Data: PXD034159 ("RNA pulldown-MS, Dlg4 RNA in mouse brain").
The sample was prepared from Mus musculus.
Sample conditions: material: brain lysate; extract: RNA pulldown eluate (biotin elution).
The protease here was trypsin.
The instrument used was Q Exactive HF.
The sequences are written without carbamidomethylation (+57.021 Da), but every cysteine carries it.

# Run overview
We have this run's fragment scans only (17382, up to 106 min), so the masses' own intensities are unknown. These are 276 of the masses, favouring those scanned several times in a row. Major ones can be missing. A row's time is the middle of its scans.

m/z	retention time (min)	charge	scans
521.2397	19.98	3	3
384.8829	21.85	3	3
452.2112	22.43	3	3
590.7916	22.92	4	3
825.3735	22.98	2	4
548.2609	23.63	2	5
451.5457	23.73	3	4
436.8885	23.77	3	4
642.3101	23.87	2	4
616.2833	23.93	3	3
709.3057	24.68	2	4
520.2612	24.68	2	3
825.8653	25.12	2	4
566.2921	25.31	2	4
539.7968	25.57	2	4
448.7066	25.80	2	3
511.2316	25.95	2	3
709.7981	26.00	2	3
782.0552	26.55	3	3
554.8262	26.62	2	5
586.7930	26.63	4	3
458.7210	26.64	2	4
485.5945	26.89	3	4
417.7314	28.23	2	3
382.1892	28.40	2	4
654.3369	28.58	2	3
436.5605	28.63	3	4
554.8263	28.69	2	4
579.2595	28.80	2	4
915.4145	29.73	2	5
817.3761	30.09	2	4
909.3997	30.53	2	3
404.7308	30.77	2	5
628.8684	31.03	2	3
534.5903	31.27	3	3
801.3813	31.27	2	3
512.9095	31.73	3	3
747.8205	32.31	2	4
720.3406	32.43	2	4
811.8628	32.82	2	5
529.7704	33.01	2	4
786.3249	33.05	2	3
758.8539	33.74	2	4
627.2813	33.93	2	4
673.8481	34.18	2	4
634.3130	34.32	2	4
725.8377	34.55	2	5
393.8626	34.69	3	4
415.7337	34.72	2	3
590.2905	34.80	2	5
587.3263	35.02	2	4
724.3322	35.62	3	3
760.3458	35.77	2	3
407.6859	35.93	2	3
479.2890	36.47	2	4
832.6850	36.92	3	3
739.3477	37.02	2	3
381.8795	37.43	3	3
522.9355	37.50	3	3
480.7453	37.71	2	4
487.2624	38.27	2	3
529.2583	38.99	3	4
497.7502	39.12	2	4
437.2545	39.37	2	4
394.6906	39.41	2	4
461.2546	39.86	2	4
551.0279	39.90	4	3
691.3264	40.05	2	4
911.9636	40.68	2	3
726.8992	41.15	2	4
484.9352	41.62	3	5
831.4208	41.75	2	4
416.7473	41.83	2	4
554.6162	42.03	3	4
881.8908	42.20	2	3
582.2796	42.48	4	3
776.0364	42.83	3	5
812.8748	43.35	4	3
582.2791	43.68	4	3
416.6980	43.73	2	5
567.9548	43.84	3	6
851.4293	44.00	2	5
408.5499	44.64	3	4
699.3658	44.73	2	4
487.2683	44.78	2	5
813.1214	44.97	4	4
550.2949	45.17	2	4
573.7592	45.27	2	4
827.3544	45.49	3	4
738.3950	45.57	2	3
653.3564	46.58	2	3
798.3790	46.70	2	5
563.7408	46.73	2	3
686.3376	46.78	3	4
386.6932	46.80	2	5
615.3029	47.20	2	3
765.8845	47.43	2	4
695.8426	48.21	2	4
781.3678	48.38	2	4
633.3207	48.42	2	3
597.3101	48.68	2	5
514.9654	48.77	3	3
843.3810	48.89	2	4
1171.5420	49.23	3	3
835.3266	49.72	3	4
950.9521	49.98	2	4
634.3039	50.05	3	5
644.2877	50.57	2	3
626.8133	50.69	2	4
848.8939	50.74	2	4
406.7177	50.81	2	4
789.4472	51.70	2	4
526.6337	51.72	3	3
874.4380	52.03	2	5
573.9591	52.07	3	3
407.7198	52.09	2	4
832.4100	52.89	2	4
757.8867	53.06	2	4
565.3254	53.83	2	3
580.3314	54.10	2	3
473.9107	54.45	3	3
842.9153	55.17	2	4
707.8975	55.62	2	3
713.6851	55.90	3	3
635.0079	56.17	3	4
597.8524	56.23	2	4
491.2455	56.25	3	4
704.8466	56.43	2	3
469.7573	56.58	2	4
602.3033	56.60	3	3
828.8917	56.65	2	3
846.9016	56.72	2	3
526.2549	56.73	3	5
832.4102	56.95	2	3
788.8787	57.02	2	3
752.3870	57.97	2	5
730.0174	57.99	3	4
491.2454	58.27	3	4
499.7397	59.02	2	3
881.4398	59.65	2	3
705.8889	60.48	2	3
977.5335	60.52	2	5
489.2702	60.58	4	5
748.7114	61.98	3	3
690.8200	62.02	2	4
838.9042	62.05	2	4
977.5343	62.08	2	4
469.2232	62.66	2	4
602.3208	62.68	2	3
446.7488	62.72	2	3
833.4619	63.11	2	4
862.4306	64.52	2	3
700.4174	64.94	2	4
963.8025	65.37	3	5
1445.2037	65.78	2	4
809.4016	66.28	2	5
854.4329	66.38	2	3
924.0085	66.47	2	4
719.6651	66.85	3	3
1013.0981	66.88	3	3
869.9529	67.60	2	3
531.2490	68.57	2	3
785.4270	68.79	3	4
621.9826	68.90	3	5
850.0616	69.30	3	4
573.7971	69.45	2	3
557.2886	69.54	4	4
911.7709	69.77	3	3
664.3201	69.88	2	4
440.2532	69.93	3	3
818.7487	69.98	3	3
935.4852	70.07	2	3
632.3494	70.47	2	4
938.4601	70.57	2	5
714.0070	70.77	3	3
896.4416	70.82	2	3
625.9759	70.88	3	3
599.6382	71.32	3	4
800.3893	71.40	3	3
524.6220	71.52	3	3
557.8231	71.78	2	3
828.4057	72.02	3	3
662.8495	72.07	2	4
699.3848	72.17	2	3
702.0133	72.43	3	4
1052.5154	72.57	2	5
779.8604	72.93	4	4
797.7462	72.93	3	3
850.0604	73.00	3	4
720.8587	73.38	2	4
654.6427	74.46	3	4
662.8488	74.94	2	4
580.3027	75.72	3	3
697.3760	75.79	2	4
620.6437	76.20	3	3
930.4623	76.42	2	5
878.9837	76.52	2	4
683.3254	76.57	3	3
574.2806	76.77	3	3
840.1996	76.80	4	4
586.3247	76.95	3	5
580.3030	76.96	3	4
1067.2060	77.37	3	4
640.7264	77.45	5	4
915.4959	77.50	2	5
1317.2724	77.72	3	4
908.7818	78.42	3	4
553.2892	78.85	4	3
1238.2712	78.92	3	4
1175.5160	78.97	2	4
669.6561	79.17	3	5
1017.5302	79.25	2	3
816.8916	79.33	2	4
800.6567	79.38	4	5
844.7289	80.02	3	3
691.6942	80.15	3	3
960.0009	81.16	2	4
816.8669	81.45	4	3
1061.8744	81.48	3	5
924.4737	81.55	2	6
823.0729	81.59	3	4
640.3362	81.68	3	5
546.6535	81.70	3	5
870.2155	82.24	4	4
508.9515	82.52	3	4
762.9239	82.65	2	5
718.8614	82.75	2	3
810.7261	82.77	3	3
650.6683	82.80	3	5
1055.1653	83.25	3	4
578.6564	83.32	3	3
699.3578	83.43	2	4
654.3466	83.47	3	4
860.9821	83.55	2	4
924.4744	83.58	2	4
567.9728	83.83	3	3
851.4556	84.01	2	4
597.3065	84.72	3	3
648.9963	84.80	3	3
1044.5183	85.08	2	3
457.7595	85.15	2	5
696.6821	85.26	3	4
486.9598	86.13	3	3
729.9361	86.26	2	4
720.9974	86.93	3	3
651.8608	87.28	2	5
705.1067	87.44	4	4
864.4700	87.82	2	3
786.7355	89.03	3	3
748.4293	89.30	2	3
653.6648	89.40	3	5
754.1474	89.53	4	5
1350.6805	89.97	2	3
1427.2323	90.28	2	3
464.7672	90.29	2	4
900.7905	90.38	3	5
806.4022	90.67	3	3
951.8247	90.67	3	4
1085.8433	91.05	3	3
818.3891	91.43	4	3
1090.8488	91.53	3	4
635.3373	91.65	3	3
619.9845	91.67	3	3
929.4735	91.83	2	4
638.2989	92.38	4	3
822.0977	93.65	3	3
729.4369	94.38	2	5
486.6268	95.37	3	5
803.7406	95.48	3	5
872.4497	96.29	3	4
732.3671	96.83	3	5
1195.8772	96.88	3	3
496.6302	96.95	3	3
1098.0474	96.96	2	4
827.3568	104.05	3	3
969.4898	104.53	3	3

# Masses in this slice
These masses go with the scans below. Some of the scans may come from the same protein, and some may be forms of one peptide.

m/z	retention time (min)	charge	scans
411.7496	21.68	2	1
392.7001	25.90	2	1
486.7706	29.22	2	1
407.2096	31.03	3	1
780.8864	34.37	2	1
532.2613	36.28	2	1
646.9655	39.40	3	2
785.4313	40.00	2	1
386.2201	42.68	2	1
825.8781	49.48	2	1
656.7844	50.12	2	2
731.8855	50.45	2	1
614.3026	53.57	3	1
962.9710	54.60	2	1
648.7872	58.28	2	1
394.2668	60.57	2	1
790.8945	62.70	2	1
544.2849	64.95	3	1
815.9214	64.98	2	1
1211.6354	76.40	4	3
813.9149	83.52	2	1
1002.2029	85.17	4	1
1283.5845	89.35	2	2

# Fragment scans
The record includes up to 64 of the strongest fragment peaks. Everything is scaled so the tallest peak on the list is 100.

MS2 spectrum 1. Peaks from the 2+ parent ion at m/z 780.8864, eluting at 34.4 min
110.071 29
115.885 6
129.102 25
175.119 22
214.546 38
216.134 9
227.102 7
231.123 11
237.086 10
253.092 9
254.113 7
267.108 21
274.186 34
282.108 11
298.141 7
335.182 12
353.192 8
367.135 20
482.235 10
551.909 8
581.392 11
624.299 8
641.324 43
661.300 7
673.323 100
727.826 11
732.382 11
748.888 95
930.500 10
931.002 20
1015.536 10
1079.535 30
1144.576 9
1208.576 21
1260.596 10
Peptide matches:
* SKHESM[Oxidation]ISELEVR | firm
Peak identities: 175.12 y1, 274.19 y2, 732.38 y6, 1079.54 y9, 1208.58 y10, 673.32 y11²⁺, 216.13 b2, 353.19 b3, 482.24 b4, 1015.54 y9-CH4SO, 1144.58 y10-CH4SO, 641.32 y11-CH4SO²⁺, 335.18 b3-H2O, 748.89 p-CH4SO²⁺, 267.11 internal-HE, 110.07 Imm-H

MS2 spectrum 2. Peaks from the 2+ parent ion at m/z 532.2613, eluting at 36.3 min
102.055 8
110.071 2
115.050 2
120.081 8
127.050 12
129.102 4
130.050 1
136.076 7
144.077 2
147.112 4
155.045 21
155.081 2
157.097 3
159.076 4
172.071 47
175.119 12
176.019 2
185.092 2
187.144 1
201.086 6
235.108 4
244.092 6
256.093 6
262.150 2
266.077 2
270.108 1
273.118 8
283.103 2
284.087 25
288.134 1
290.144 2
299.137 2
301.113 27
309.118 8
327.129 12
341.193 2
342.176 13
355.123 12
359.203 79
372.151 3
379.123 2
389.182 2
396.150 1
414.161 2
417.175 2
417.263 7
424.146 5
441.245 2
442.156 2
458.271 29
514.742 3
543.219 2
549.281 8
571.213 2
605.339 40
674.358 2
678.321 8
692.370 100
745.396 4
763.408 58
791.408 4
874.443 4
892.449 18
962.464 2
Peptide matches:
* GNEASFVPSR | firm
Peak identities: 175.12 y1, 262.15 y2, 359.20 y3, 458.27 y4, 605.34 y5, 692.37 y6, 763.41 y7, 892.45 y8, 172.07 b2, 301.11 b3, 372.15 b4, 341.19 y3-H2O, 342.18 y3-NH3, 441.25 y4-NH3, 674.36 y6-H2O, 745.40 y7-H2O, 874.44 y8-H2O, 155.05 b2-NH3, 283.10 b3-H2O, 284.09 b3-NH3, 355.12 b4-NH3, 442.16 b5-NH3, 144.08 a2, 273.12 a3, 157.10 internal-PS-CO, 159.08 internal-AS, 185.09 internal-PS, 201.09 internal-EA, 235.11 internal-SF, 244.09 internal-NE, 102.06 Imm-E, 120.08 Imm-F

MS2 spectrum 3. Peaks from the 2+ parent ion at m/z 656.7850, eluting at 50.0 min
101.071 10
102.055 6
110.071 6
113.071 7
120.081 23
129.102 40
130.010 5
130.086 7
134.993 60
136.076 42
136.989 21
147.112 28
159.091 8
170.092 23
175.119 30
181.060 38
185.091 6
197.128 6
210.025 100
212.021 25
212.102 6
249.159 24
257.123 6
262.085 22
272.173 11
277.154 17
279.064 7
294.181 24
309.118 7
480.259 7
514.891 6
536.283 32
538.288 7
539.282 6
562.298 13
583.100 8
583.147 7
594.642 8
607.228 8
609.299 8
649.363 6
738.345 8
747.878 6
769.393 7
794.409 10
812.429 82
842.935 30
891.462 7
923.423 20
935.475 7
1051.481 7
Peptide matches:
* NM[Oxidation]QNAEEWFK | firm
Peak identities: 147.11 y1, 294.18 y2, 480.26 y3, 609.30 y4, 738.35 y5, 923.42 y7, 1051.48 y8, 262.09 b2, 129.10 y1-H2O, 130.09 y1-NH3, 277.15 y2-NH3, 101.07 Imm-Q, 102.06 Imm-E, 120.08 Imm-F, 159.09 Imm-W

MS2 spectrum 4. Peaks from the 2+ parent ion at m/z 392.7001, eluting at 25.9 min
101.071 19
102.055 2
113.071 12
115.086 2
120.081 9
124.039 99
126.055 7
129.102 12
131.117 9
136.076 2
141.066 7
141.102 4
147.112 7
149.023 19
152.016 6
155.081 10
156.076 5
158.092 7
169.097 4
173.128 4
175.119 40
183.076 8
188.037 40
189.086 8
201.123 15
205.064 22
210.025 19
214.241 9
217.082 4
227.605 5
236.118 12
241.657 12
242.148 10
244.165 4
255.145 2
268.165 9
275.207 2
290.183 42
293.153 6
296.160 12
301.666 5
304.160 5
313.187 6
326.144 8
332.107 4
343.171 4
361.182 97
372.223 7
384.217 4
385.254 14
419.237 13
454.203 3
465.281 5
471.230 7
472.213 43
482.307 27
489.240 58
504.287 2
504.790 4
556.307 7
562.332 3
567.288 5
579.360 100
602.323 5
Peptide matches:
* [Gln->pyro-Glu]-QALQGER | firm
Peak identities: 175.12 y1, 304.16 y2, 361.18 y3, 489.24 y4, 602.32 y5, 301.67 y5²⁺, 183.08 b2, 296.16 b3, 158.09 y1-NH3, 343.17 y3-H2O, 471.23 y4-H2O, 472.21 y4-NH3, 236.12 y4-H2O²⁺, 293.15 y5-NH3²⁺, 155.08 a2, 268.17 a3, 313.19 internal-ALQ, 101.07 Imm-Q, 102.06 Imm-E

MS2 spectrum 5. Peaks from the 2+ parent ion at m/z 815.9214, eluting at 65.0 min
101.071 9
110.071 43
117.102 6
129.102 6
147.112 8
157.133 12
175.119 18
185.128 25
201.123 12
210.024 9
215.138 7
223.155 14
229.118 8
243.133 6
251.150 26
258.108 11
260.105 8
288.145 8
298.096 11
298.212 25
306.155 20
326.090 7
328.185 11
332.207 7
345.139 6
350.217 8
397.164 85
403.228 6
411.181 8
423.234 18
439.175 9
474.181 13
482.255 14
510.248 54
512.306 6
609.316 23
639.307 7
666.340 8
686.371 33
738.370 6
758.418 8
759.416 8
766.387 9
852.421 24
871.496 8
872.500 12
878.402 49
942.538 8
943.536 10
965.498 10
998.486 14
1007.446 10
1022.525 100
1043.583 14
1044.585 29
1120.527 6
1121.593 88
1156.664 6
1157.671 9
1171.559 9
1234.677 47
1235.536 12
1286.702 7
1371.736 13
Peptide matches:
* VCHLVGINVTDFTR | firm
Peak identities: 175.12 y1, 423.23 y3, 639.31 y5, 738.37 y6, 852.42 y7, 965.50 y8, 1022.53 y9, 1121.59 y10, 1234.68 y11, 1371.74 y12, 686.37 y12²⁺, 766.39 y13²⁺, 260.11 b2, 397.16 b3, 510.25 b4, 609.32 b5, 666.34 b6, 482.26 a4, 201.12 internal-VT, 223.16 internal-HL-CO, 251.15 internal-HL, 298.10 internal-CH, 350.22 internal-HLV, 411.18 internal-CHL, 110.07 Imm-H
Likely co-fragmented peptide: AILVDLEPGTM[Oxidation]DSVR (2+), giving 185.13 b2, 298.21 b3, 512.31 b5, 878.40 y8, 1007.45 y9, 1120.53 y10

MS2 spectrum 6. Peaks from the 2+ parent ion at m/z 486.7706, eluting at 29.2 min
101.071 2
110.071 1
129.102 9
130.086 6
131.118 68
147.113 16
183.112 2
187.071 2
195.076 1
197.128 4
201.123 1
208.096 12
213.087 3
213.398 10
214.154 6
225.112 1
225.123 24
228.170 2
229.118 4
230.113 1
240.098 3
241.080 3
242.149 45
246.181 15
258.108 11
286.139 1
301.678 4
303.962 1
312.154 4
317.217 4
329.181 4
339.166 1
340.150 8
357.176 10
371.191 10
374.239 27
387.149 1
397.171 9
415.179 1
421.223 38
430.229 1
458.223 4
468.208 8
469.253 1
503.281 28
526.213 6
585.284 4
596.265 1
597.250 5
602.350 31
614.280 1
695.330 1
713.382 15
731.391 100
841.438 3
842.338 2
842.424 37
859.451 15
Peptide matches:
* LQEVEGAVK | firm
Peak identities: 147.11 y1, 246.18 y2, 317.22 y3, 374.24 y4, 503.28 y5, 602.35 y6, 301.68 y6²⁺, 731.39 y7, 859.45 y8, 430.23 y8²⁺, 242.15 b2, 371.19 b3, 129.10 y1-H2O, 130.09 y1-NH3, 228.17 y2-H2O, 713.38 y7-H2O, 841.44 y8-H2O, 842.42 y8-NH3, 421.22 y8-H2O²⁺, 225.12 b2-NH3, 214.15 a2, 187.07 internal-EG, 201.12 internal-EV-CO, 229.12 internal-EV, 230.11 internal-QE-CO, 240.10 internal-QE-H2O, 258.11 internal-QE, 286.14 internal-VEG, 339.17 internal-QEV-H2O, 357.18 internal-QEV, 415.18 internal-EVEG, 101.07 Imm-Q

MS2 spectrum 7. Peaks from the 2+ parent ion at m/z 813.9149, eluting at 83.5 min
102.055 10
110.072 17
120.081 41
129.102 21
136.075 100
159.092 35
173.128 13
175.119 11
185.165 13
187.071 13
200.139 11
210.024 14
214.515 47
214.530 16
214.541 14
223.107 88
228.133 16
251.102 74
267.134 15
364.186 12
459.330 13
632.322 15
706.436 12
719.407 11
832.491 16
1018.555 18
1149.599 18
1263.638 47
Peptide matches:
* SYLNMDAIMEAIKK | firm
Peak identities: 459.33 y4, 719.41 y6, 832.49 y7, 1018.56 y9, 1149.60 y10, 1263.64 y11, 632.32 y11²⁺, 251.10 b2, 364.19 b3, 129.10 y1-H2O, 223.11 a2, 187.07 internal-DA, 200.14 internal-LN-CO, 228.13 internal-LN, 102.06 Imm-E, 136.08 Imm-Y

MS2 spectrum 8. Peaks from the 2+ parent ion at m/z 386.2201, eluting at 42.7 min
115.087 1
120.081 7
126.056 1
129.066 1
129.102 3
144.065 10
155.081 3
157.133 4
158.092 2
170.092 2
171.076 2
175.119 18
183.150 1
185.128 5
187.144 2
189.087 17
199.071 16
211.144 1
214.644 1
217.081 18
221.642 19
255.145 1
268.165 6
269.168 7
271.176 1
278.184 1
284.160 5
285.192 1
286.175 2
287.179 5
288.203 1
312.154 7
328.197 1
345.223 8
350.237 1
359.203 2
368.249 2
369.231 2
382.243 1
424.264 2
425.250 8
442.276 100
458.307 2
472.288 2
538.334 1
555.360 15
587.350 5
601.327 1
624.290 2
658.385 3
Peptide matches:
* DTLPGLR | good
Peak identities: 175.12 y1, 288.20 y2, 345.22 y3, 442.28 y4, 221.64 y4²⁺, 555.36 y5, 278.18 y5²⁺, 217.08 b2, 158.09 y1-NH3, 271.18 y2-NH3, 328.20 y3-NH3, 424.26 y4-H2O, 425.25 y4-NH3, 538.33 y5-NH3, 199.07 b2-H2O, 312.15 b3-H2O, 189.09 a2, 155.08 internal-PG, 183.15 internal-LP-CO, 211.14 internal-LP, 268.17 internal-LPG

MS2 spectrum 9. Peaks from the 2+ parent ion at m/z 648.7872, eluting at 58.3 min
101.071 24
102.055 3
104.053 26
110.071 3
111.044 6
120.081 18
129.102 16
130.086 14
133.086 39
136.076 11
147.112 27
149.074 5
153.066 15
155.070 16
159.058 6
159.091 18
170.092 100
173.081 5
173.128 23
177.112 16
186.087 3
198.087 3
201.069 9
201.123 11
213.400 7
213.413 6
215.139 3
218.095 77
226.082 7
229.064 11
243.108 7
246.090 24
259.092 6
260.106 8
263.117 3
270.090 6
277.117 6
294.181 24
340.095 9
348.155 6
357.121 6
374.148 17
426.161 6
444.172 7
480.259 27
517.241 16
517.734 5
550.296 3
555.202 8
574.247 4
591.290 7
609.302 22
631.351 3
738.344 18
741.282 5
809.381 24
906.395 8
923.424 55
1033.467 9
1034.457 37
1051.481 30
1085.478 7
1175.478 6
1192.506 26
Compared with scan 3, this peptide measures about 16.00 Da lighter. Recurring here: that scan's y1, y2, y3, y4, y5, y7 and y8. Shifted by that mass: that scan's b2 to 246.09.
Peptide matches:
* NMQNAEEWFK | firm
Peak identities: 147.11 y1, 294.18 y2, 480.26 y3, 609.30 y4, 738.34 y5, 809.38 y6, 923.42 y7, 1051.48 y8, 246.09 b2, 374.15 b3, 129.10 y1-H2O, 130.09 y1-NH3, 591.29 y4-H2O, 906.40 y7-NH3, 1033.47 y8-H2O, 1034.46 y8-NH3, 517.24 y8-H2O²⁺, 517.73 y8-NH3²⁺, 229.06 b2-NH3, 357.12 b3-NH3, 218.10 a2, 186.09 internal-NA, 243.11 internal-QN, 259.09 internal-EE, 260.11 internal-MQ, 444.17 internal-NAEE, 101.07 Imm-Q, 102.06 Imm-E, 104.05 Imm-M, 120.08 Imm-F, 159.09 Imm-W

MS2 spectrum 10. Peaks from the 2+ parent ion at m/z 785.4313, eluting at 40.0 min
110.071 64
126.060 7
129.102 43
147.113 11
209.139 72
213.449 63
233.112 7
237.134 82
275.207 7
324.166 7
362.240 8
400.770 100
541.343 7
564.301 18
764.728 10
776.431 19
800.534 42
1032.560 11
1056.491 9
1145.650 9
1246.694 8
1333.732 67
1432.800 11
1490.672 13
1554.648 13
Peptide matches:
* HVSTLNIQLSDSKK | firm
Peak identities: 147.11 y1, 275.21 y2, 362.24 y3, 564.30 y5, 1032.56 y9, 1145.65 y10, 1246.69 y11, 1333.73 y12, 1432.80 y13, 237.13 b2, 324.17 b3, 129.10 y1-H2O, 209.14 a2, 776.43 p-H2O²⁺, 110.07 Imm-H

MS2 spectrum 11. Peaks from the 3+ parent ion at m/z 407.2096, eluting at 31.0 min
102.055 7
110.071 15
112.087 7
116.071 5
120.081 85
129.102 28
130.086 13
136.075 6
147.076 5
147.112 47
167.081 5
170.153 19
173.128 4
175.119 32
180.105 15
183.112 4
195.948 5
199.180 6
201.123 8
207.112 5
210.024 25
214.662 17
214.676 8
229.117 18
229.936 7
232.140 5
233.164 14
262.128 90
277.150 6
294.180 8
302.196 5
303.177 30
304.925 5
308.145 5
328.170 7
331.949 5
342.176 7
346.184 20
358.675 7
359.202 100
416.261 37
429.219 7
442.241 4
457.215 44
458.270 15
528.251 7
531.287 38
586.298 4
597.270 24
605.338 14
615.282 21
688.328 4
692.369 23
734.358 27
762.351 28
Compared with scan 2, this peptide measures about 156.10 Da heavier. Shared peaks include that scan's y1, y3, y4, y5 and y6. Moved by the same mass: scan 2's b2 to 328.17 (b3 here), b3 to 457.22 (b4 here), b4 to 528.25 (b5 here).
Peptide matches:
* RGNEASFVPSR | firm
Peak identities: 175.12 y1, 359.20 y3, 180.11 y3²⁺, 458.27 y4, 605.34 y5, 692.37 y6, 328.17 b3, 457.22 b4, 528.25 b5, 615.28 b6, 308.15 b6²⁺, 762.35 b7, 342.18 y3-NH3, 597.27 b6-H2O, 429.22 a4, 734.36 a7, 102.06 Imm-E, 112.09 Imm-R-NH3, 120.08 Imm-F

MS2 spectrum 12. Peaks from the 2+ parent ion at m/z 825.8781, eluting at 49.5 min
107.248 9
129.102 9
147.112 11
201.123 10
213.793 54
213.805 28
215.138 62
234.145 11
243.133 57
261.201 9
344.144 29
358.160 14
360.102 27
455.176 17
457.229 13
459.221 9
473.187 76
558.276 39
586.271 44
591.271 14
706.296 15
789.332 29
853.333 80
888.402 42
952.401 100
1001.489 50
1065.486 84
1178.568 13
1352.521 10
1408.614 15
Peptide matches:
* LEDDILVM[Oxidation]DDQNSK | firm
Peak identities: 147.11 y1, 234.15 y2, 591.27 y5, 706.30 y6, 853.33 y7, 952.40 y8, 1065.49 y9, 1178.57 y10, 1408.61 y12, 243.13 b2, 358.16 b3, 473.19 b4, 586.27 b5, 129.10 y1-H2O, 459.22 y4-NH3, 789.33 y7-CH4SO, 888.40 y8-CH4SO, 1001.49 y9-CH4SO, 455.18 b4-H2O, 215.14 a2, 558.28 a5, 344.14 internal-DDI, 360.10 internal-EDD, 457.23 internal-DDIL

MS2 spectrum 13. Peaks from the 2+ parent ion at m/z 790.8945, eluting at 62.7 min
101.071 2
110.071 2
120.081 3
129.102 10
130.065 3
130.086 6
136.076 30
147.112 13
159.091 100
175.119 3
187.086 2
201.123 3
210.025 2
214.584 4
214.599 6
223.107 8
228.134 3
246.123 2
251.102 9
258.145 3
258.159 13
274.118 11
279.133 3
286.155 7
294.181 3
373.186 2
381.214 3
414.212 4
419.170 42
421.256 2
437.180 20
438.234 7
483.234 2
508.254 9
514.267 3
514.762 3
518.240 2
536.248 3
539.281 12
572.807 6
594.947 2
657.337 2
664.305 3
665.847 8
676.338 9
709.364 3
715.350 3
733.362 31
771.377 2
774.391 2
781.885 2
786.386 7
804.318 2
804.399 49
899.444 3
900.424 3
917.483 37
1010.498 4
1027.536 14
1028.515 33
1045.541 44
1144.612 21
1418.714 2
Peptide matches:
* YSWVQLAGHTGSFK | firm
Peak identities: 147.11 y1, 294.18 y2, 381.21 y3, 438.23 y4, 539.28 y5, 676.34 y6, 733.36 y7, 804.40 y8, 917.48 y9, 1045.54 y10, 1144.61 y11, 572.81 y11²⁺, 665.85 y12²⁺, 709.36 y13²⁺, 251.10 b2, 437.18 b3, 536.25 b4, 664.31 b5, 129.10 y1-H2O, 130.09 y1-NH3, 715.35 y7-H2O, 786.39 y8-H2O, 1027.54 y10-H2O, 1028.52 y10-NH3, 514.27 y10-H2O²⁺, 514.76 y10-NH3²⁺, 657.34 y12-NH3²⁺, 419.17 b3-H2O, 518.24 b4-H2O, 223.11 a2, 508.25 a4, 781.89 p-H2O²⁺, 228.13 internal-VQ, 246.12 internal-SW-CO, 258.16 internal-WV-CO, 274.12 internal-SW, 286.16 internal-WV, 373.19 internal-SWV, 414.21 internal-WVQ, 101.07 Imm-Q, 110.07 Imm-H, 120.08 Imm-F, 136.08 Imm-Y, 159.09 Imm-W

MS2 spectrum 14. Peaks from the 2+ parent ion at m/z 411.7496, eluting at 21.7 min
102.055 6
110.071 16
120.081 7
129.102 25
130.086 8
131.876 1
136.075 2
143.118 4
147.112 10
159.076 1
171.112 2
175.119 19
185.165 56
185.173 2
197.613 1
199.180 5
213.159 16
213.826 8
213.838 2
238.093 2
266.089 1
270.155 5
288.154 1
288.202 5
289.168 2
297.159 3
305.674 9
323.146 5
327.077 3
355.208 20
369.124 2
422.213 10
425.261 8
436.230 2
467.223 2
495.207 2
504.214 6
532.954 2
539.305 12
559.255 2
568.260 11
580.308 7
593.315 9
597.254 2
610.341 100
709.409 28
Peptide matches:
* IVANHIR | firm
Peak identities: 175.12 y1, 288.20 y2, 425.26 y3, 539.31 y4, 270.16 y4²⁺, 610.34 y5, 305.67 y5²⁺, 709.41 y6, 355.21 y6²⁺, 213.16 b2, 593.32 y5-NH3, 297.16 y5-NH3²⁺, 185.17 a2, 143.12 internal-VA-CO, 171.11 internal-VA, 323.15 internal-ANH, 422.21 internal-VANH, 436.23 internal-ANHI, 110.07 Imm-H

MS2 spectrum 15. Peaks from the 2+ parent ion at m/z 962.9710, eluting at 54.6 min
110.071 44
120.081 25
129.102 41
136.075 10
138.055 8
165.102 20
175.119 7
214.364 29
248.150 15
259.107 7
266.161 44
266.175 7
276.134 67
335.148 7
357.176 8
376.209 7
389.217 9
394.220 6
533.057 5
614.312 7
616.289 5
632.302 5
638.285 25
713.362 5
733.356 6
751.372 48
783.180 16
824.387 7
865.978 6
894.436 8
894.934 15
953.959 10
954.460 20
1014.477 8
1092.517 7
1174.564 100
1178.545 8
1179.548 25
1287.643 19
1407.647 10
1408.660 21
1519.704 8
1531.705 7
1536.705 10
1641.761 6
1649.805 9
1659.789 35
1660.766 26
Peptide matches:
* HKQEDIPISGWAVECR | good
Peak identities: 175.12 y1, 335.15 y2, 1174.56 y10, 1287.64 y11, 1531.71 y13, 1659.79 y14, 894.44 y15²⁺, 266.16 b2, 394.22 b3, 638.29 b5, 751.37 b6, 616.29 y5-H2O, 1641.76 y14-H2O, 248.15 b2-H2O, 376.21 b3-H2O, 733.36 b6-H2O, 953.96 p-H2O²⁺, 954.46 p-NH3²⁺, 110.07 Imm-H, 894.93 y15²⁺ isotope

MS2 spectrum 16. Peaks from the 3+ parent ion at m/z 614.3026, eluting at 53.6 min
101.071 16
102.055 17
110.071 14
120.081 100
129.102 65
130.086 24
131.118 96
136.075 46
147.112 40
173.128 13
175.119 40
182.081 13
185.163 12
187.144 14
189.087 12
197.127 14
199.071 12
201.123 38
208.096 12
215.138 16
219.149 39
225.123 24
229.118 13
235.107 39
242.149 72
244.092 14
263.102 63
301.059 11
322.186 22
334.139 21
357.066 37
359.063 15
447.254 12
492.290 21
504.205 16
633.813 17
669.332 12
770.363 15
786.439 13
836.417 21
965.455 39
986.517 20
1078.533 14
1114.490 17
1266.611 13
Peptide matches:
* LQDFASTIEVM[Oxidation]EEGKK | good
Peak identities: 147.11 y1, 836.42 y7, 965.46 y8, 1078.53 y9, 1266.61 y11, 633.81 y11²⁺, 669.33 y12²⁺, 242.15 b2, 129.10 y1-H2O, 130.09 y1-NH3, 225.12 b2-NH3, 334.14 internal-DFA, 101.07 Imm-Q, 102.06 Imm-E, 120.08 Imm-F

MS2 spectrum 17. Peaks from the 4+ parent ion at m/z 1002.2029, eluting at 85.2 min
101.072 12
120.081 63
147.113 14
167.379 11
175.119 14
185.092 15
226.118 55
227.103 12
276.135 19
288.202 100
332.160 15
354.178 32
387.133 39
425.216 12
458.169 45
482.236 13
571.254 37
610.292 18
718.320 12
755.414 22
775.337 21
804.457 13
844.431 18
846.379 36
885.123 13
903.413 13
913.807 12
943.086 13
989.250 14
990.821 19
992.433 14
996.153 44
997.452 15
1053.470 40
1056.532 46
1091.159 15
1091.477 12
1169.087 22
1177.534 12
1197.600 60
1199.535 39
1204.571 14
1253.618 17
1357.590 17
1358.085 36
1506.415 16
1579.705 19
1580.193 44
Peptide matches:
* CPEALFQPSFLGMESCGIHETTFNSIM[Oxidation]KCDVDIR | tentative
* CPEALFQPSFLGM[Oxidation]ESCGIHETTFNSIMKCDVDIR | speculative
Peak identities, taking the likeliest candidate: 175.12 y1, 288.20 y2, 387.13 b3, 458.17 b4, 571.25 b5, 718.32 b6, 846.38 b7, 1177.53 b10, 332.16 internal-PSF, 101.07 Imm-Q, 120.08 Imm-F

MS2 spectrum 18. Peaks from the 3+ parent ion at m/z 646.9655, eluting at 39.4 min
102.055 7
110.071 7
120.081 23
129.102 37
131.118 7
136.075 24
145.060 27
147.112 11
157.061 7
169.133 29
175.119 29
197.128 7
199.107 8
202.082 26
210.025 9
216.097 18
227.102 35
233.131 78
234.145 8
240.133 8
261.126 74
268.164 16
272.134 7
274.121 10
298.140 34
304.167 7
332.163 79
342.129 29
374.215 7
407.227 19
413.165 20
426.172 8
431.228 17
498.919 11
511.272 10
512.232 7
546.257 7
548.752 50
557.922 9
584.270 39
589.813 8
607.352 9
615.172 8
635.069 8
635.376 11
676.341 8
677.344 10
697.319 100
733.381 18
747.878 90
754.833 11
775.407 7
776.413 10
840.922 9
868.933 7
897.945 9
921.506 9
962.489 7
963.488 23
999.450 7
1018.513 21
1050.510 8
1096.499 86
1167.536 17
Peptide matches:
* M[Oxidation]LAVDPEAPTEEEHAQR | firm
Peak identities: 175.12 y1, 374.22 y3, 511.27 y4, 999.45 y8, 1096.50 y9, 548.75 y9²⁺, 1167.54 y10, 584.27 y10²⁺, 697.32 y12²⁺, 754.83 y13²⁺, 261.13 b2, 332.16 b3, 431.23 b4, 546.26 b5, 197.13 b2-CH4SO, 268.16 b3-CH4SO, 233.13 a2, 304.17 a3, 199.11 internal-PT, 227.10 internal-PE, 298.14 internal-PEA, 342.13 internal-DPE, 413.17 internal-DPEA, 102.06 Imm-E, 110.07 Imm-H

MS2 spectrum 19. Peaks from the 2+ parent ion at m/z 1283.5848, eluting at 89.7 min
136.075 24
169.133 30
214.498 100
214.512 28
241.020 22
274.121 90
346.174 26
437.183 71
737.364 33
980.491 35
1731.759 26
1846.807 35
Peptide matches:
* LCYVALDFEQEM[Oxidation]ATAASSSSLEK | good
Peak identities: 737.36 y7, 980.49 y10, 1731.76 y16, 1846.81 y17, 274.12 b2, 437.18 b3, 136.08 Imm-Y

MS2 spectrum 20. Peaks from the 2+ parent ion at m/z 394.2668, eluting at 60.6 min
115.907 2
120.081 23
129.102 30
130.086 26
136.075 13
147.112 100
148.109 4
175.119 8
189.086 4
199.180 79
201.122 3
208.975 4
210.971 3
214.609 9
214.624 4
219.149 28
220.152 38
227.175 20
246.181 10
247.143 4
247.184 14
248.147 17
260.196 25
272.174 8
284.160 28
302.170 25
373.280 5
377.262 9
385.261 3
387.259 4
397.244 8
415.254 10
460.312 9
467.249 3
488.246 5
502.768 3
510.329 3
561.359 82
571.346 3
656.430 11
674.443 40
Peptide matches: unassigned

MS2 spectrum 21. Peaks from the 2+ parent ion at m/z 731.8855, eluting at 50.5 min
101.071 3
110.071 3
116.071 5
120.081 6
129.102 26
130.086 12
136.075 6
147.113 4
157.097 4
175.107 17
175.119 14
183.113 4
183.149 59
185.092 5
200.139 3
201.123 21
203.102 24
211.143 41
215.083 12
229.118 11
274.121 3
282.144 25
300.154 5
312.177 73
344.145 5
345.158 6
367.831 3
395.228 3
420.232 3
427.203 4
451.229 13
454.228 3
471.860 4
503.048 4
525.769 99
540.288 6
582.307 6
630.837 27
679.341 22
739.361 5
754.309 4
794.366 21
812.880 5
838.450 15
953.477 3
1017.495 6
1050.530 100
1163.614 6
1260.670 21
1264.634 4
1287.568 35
Peptide matches:
* TTPLPDGQILDHR | firm
Peak identities: 175.12 y1, 312.18 y2, 427.20 y3, 540.29 y4, 838.45 y7, 953.48 y8, 1050.53 y9, 525.77 y9²⁺, 1163.61 y10, 582.31 y10²⁺, 1260.67 y11, 630.84 y11²⁺, 203.10 b2, 300.15 b3, 185.09 b2-H2O, 282.14 b3-H2O, 395.23 b4-H2O, 175.11 a2, 183.15 internal-PL-CO, 201.12 internal-LD-CO, 211.14 internal-PL, 229.12 internal-LD, 101.07 Imm-Q, 110.07 Imm-H

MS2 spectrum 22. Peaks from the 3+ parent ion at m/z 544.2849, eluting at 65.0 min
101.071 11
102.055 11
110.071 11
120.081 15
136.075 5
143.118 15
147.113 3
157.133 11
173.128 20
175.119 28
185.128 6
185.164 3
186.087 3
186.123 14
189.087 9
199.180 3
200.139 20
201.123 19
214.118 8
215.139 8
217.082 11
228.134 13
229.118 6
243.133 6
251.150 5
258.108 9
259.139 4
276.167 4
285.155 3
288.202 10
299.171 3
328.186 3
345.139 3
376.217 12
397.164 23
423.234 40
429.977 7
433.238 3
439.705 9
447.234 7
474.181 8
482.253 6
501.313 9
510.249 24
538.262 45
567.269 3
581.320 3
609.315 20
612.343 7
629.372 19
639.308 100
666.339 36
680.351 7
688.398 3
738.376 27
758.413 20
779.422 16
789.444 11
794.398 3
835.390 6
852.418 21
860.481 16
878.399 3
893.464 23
Same neutral mass as scan 5, in a different charge state and at about the same time. Recurring here: that scan's b4, b5, b6, y1, y3, y5, y6 and y7.
Peptide matches:
* VCHLVGINVTDFTR | firm
Peak identities: 175.12 y1, 276.17 y2, 423.23 y3, 538.26 y4, 639.31 y5, 738.38 y6, 852.42 y7, 397.16 b3, 510.25 b4, 609.32 b5, 666.34 b6, 779.42 b7, 893.46 b8, 447.23 b8²⁺, 259.14 y2-NH3, 835.39 y7-NH3, 482.25 a4, 581.32 a5, 173.13 internal-VT-CO, 186.12 internal-NV-CO, 189.09 internal-TD-CO, 200.14 internal-IN-CO, 201.12 internal-VT, 214.12 internal-NV, 217.08 internal-TD, 228.13 internal-IN, 251.15 internal-HL, 285.16 internal-GIN, 110.07 Imm-H, 120.08 Imm-F

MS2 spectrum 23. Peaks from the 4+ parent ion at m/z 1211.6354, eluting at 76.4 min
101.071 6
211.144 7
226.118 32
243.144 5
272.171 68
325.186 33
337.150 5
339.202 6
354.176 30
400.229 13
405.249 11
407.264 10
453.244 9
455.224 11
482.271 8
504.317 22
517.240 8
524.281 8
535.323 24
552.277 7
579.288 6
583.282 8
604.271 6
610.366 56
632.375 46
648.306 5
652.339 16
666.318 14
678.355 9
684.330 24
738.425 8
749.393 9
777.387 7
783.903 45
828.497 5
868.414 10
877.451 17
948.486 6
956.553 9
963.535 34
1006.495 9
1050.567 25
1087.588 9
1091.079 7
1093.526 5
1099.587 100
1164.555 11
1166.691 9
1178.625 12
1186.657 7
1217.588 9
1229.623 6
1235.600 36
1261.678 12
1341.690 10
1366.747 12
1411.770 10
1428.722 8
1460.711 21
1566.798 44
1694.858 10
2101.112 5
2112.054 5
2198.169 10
Peptide matches: unidentified

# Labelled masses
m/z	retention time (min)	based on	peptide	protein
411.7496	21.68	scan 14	IVANHIR	Dnm3
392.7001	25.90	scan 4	[Gln->pyro-Glu]-QALQGER	Nefl
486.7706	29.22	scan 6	LQEVEGAVK	Myh11
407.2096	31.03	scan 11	RGNEASFVPSR	Myh11
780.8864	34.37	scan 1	SKHESM[Oxidation]ISELEVR	Myh11
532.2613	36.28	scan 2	GNEASFVPSR	Myh11
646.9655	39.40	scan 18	M[Oxidation]LAVDPEAPTEEEHAQR	Itpka
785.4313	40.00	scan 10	HVSTLNIQLSDSKK	Myh11
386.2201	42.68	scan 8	DTLPGLR	Dnm1
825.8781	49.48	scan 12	LEDDILVM[Oxidation]DDQNSK	Myh11
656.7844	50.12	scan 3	NM[Oxidation]QNAEEWFK	Nefl
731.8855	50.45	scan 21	TTPLPDGQILDHR	Itpka
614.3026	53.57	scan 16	LQDFASTIEVM[Oxidation]EEGKK	Myh11
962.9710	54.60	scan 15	HKQEDIPISGWAVECR	Pcca
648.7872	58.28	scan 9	NMQNAEEWFK	Nefl
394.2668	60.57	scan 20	no label	-
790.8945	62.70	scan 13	YSWVQLAGHTGSFK	Itpka
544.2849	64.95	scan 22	VCHLVGINVTDFTR	Myh11
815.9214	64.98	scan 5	VCHLVGINVTDFTR	Myh11
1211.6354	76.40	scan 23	no label	-
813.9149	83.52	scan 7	SYLNMDAIMEAIKK	Pcca
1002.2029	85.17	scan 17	CPEALFQPSFLGMESCGIHETTFNSIM[Oxidation]KCDVDIR (only a guess)	Actg1 (or a close relative), if the peptide is right
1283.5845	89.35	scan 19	LCYVALDFEQEM[Oxidation]ATAASSSSLEK	Actg1 (or a close relative)

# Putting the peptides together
- Scans 1, 2, 5, 6, 10, 11, 12, 16 and 22: 8 peptides of Myosin-11 (Myh11, O08638). These scans cover residues 381-394, 983-996, 1030-1042, 1365-1378, 1380-1395, 1801-1809 and 1930-1940 of its 1972 residues.
- Scans 3, 4 and 9: 2 peptides of Neurofilament light polypeptide (Nefl, P08551). These scans cover residues 158-164 and 273-282 of its 543 residues.
- Scans 7 and 15: 2 peptides of Propionyl-CoA carboxylase alpha chain, mitochondrial (Pcca, Q91ZA3). These scans cover residues 116-129 and 380-395 of its 724 residues.
- Scans 13, 18 and 21: 3 peptides of Inositol-trisphosphate 3-kinase A (Itpka, Q8R071). These scans cover residues 184-197, 290-306 and 418-430 of its 459 residues.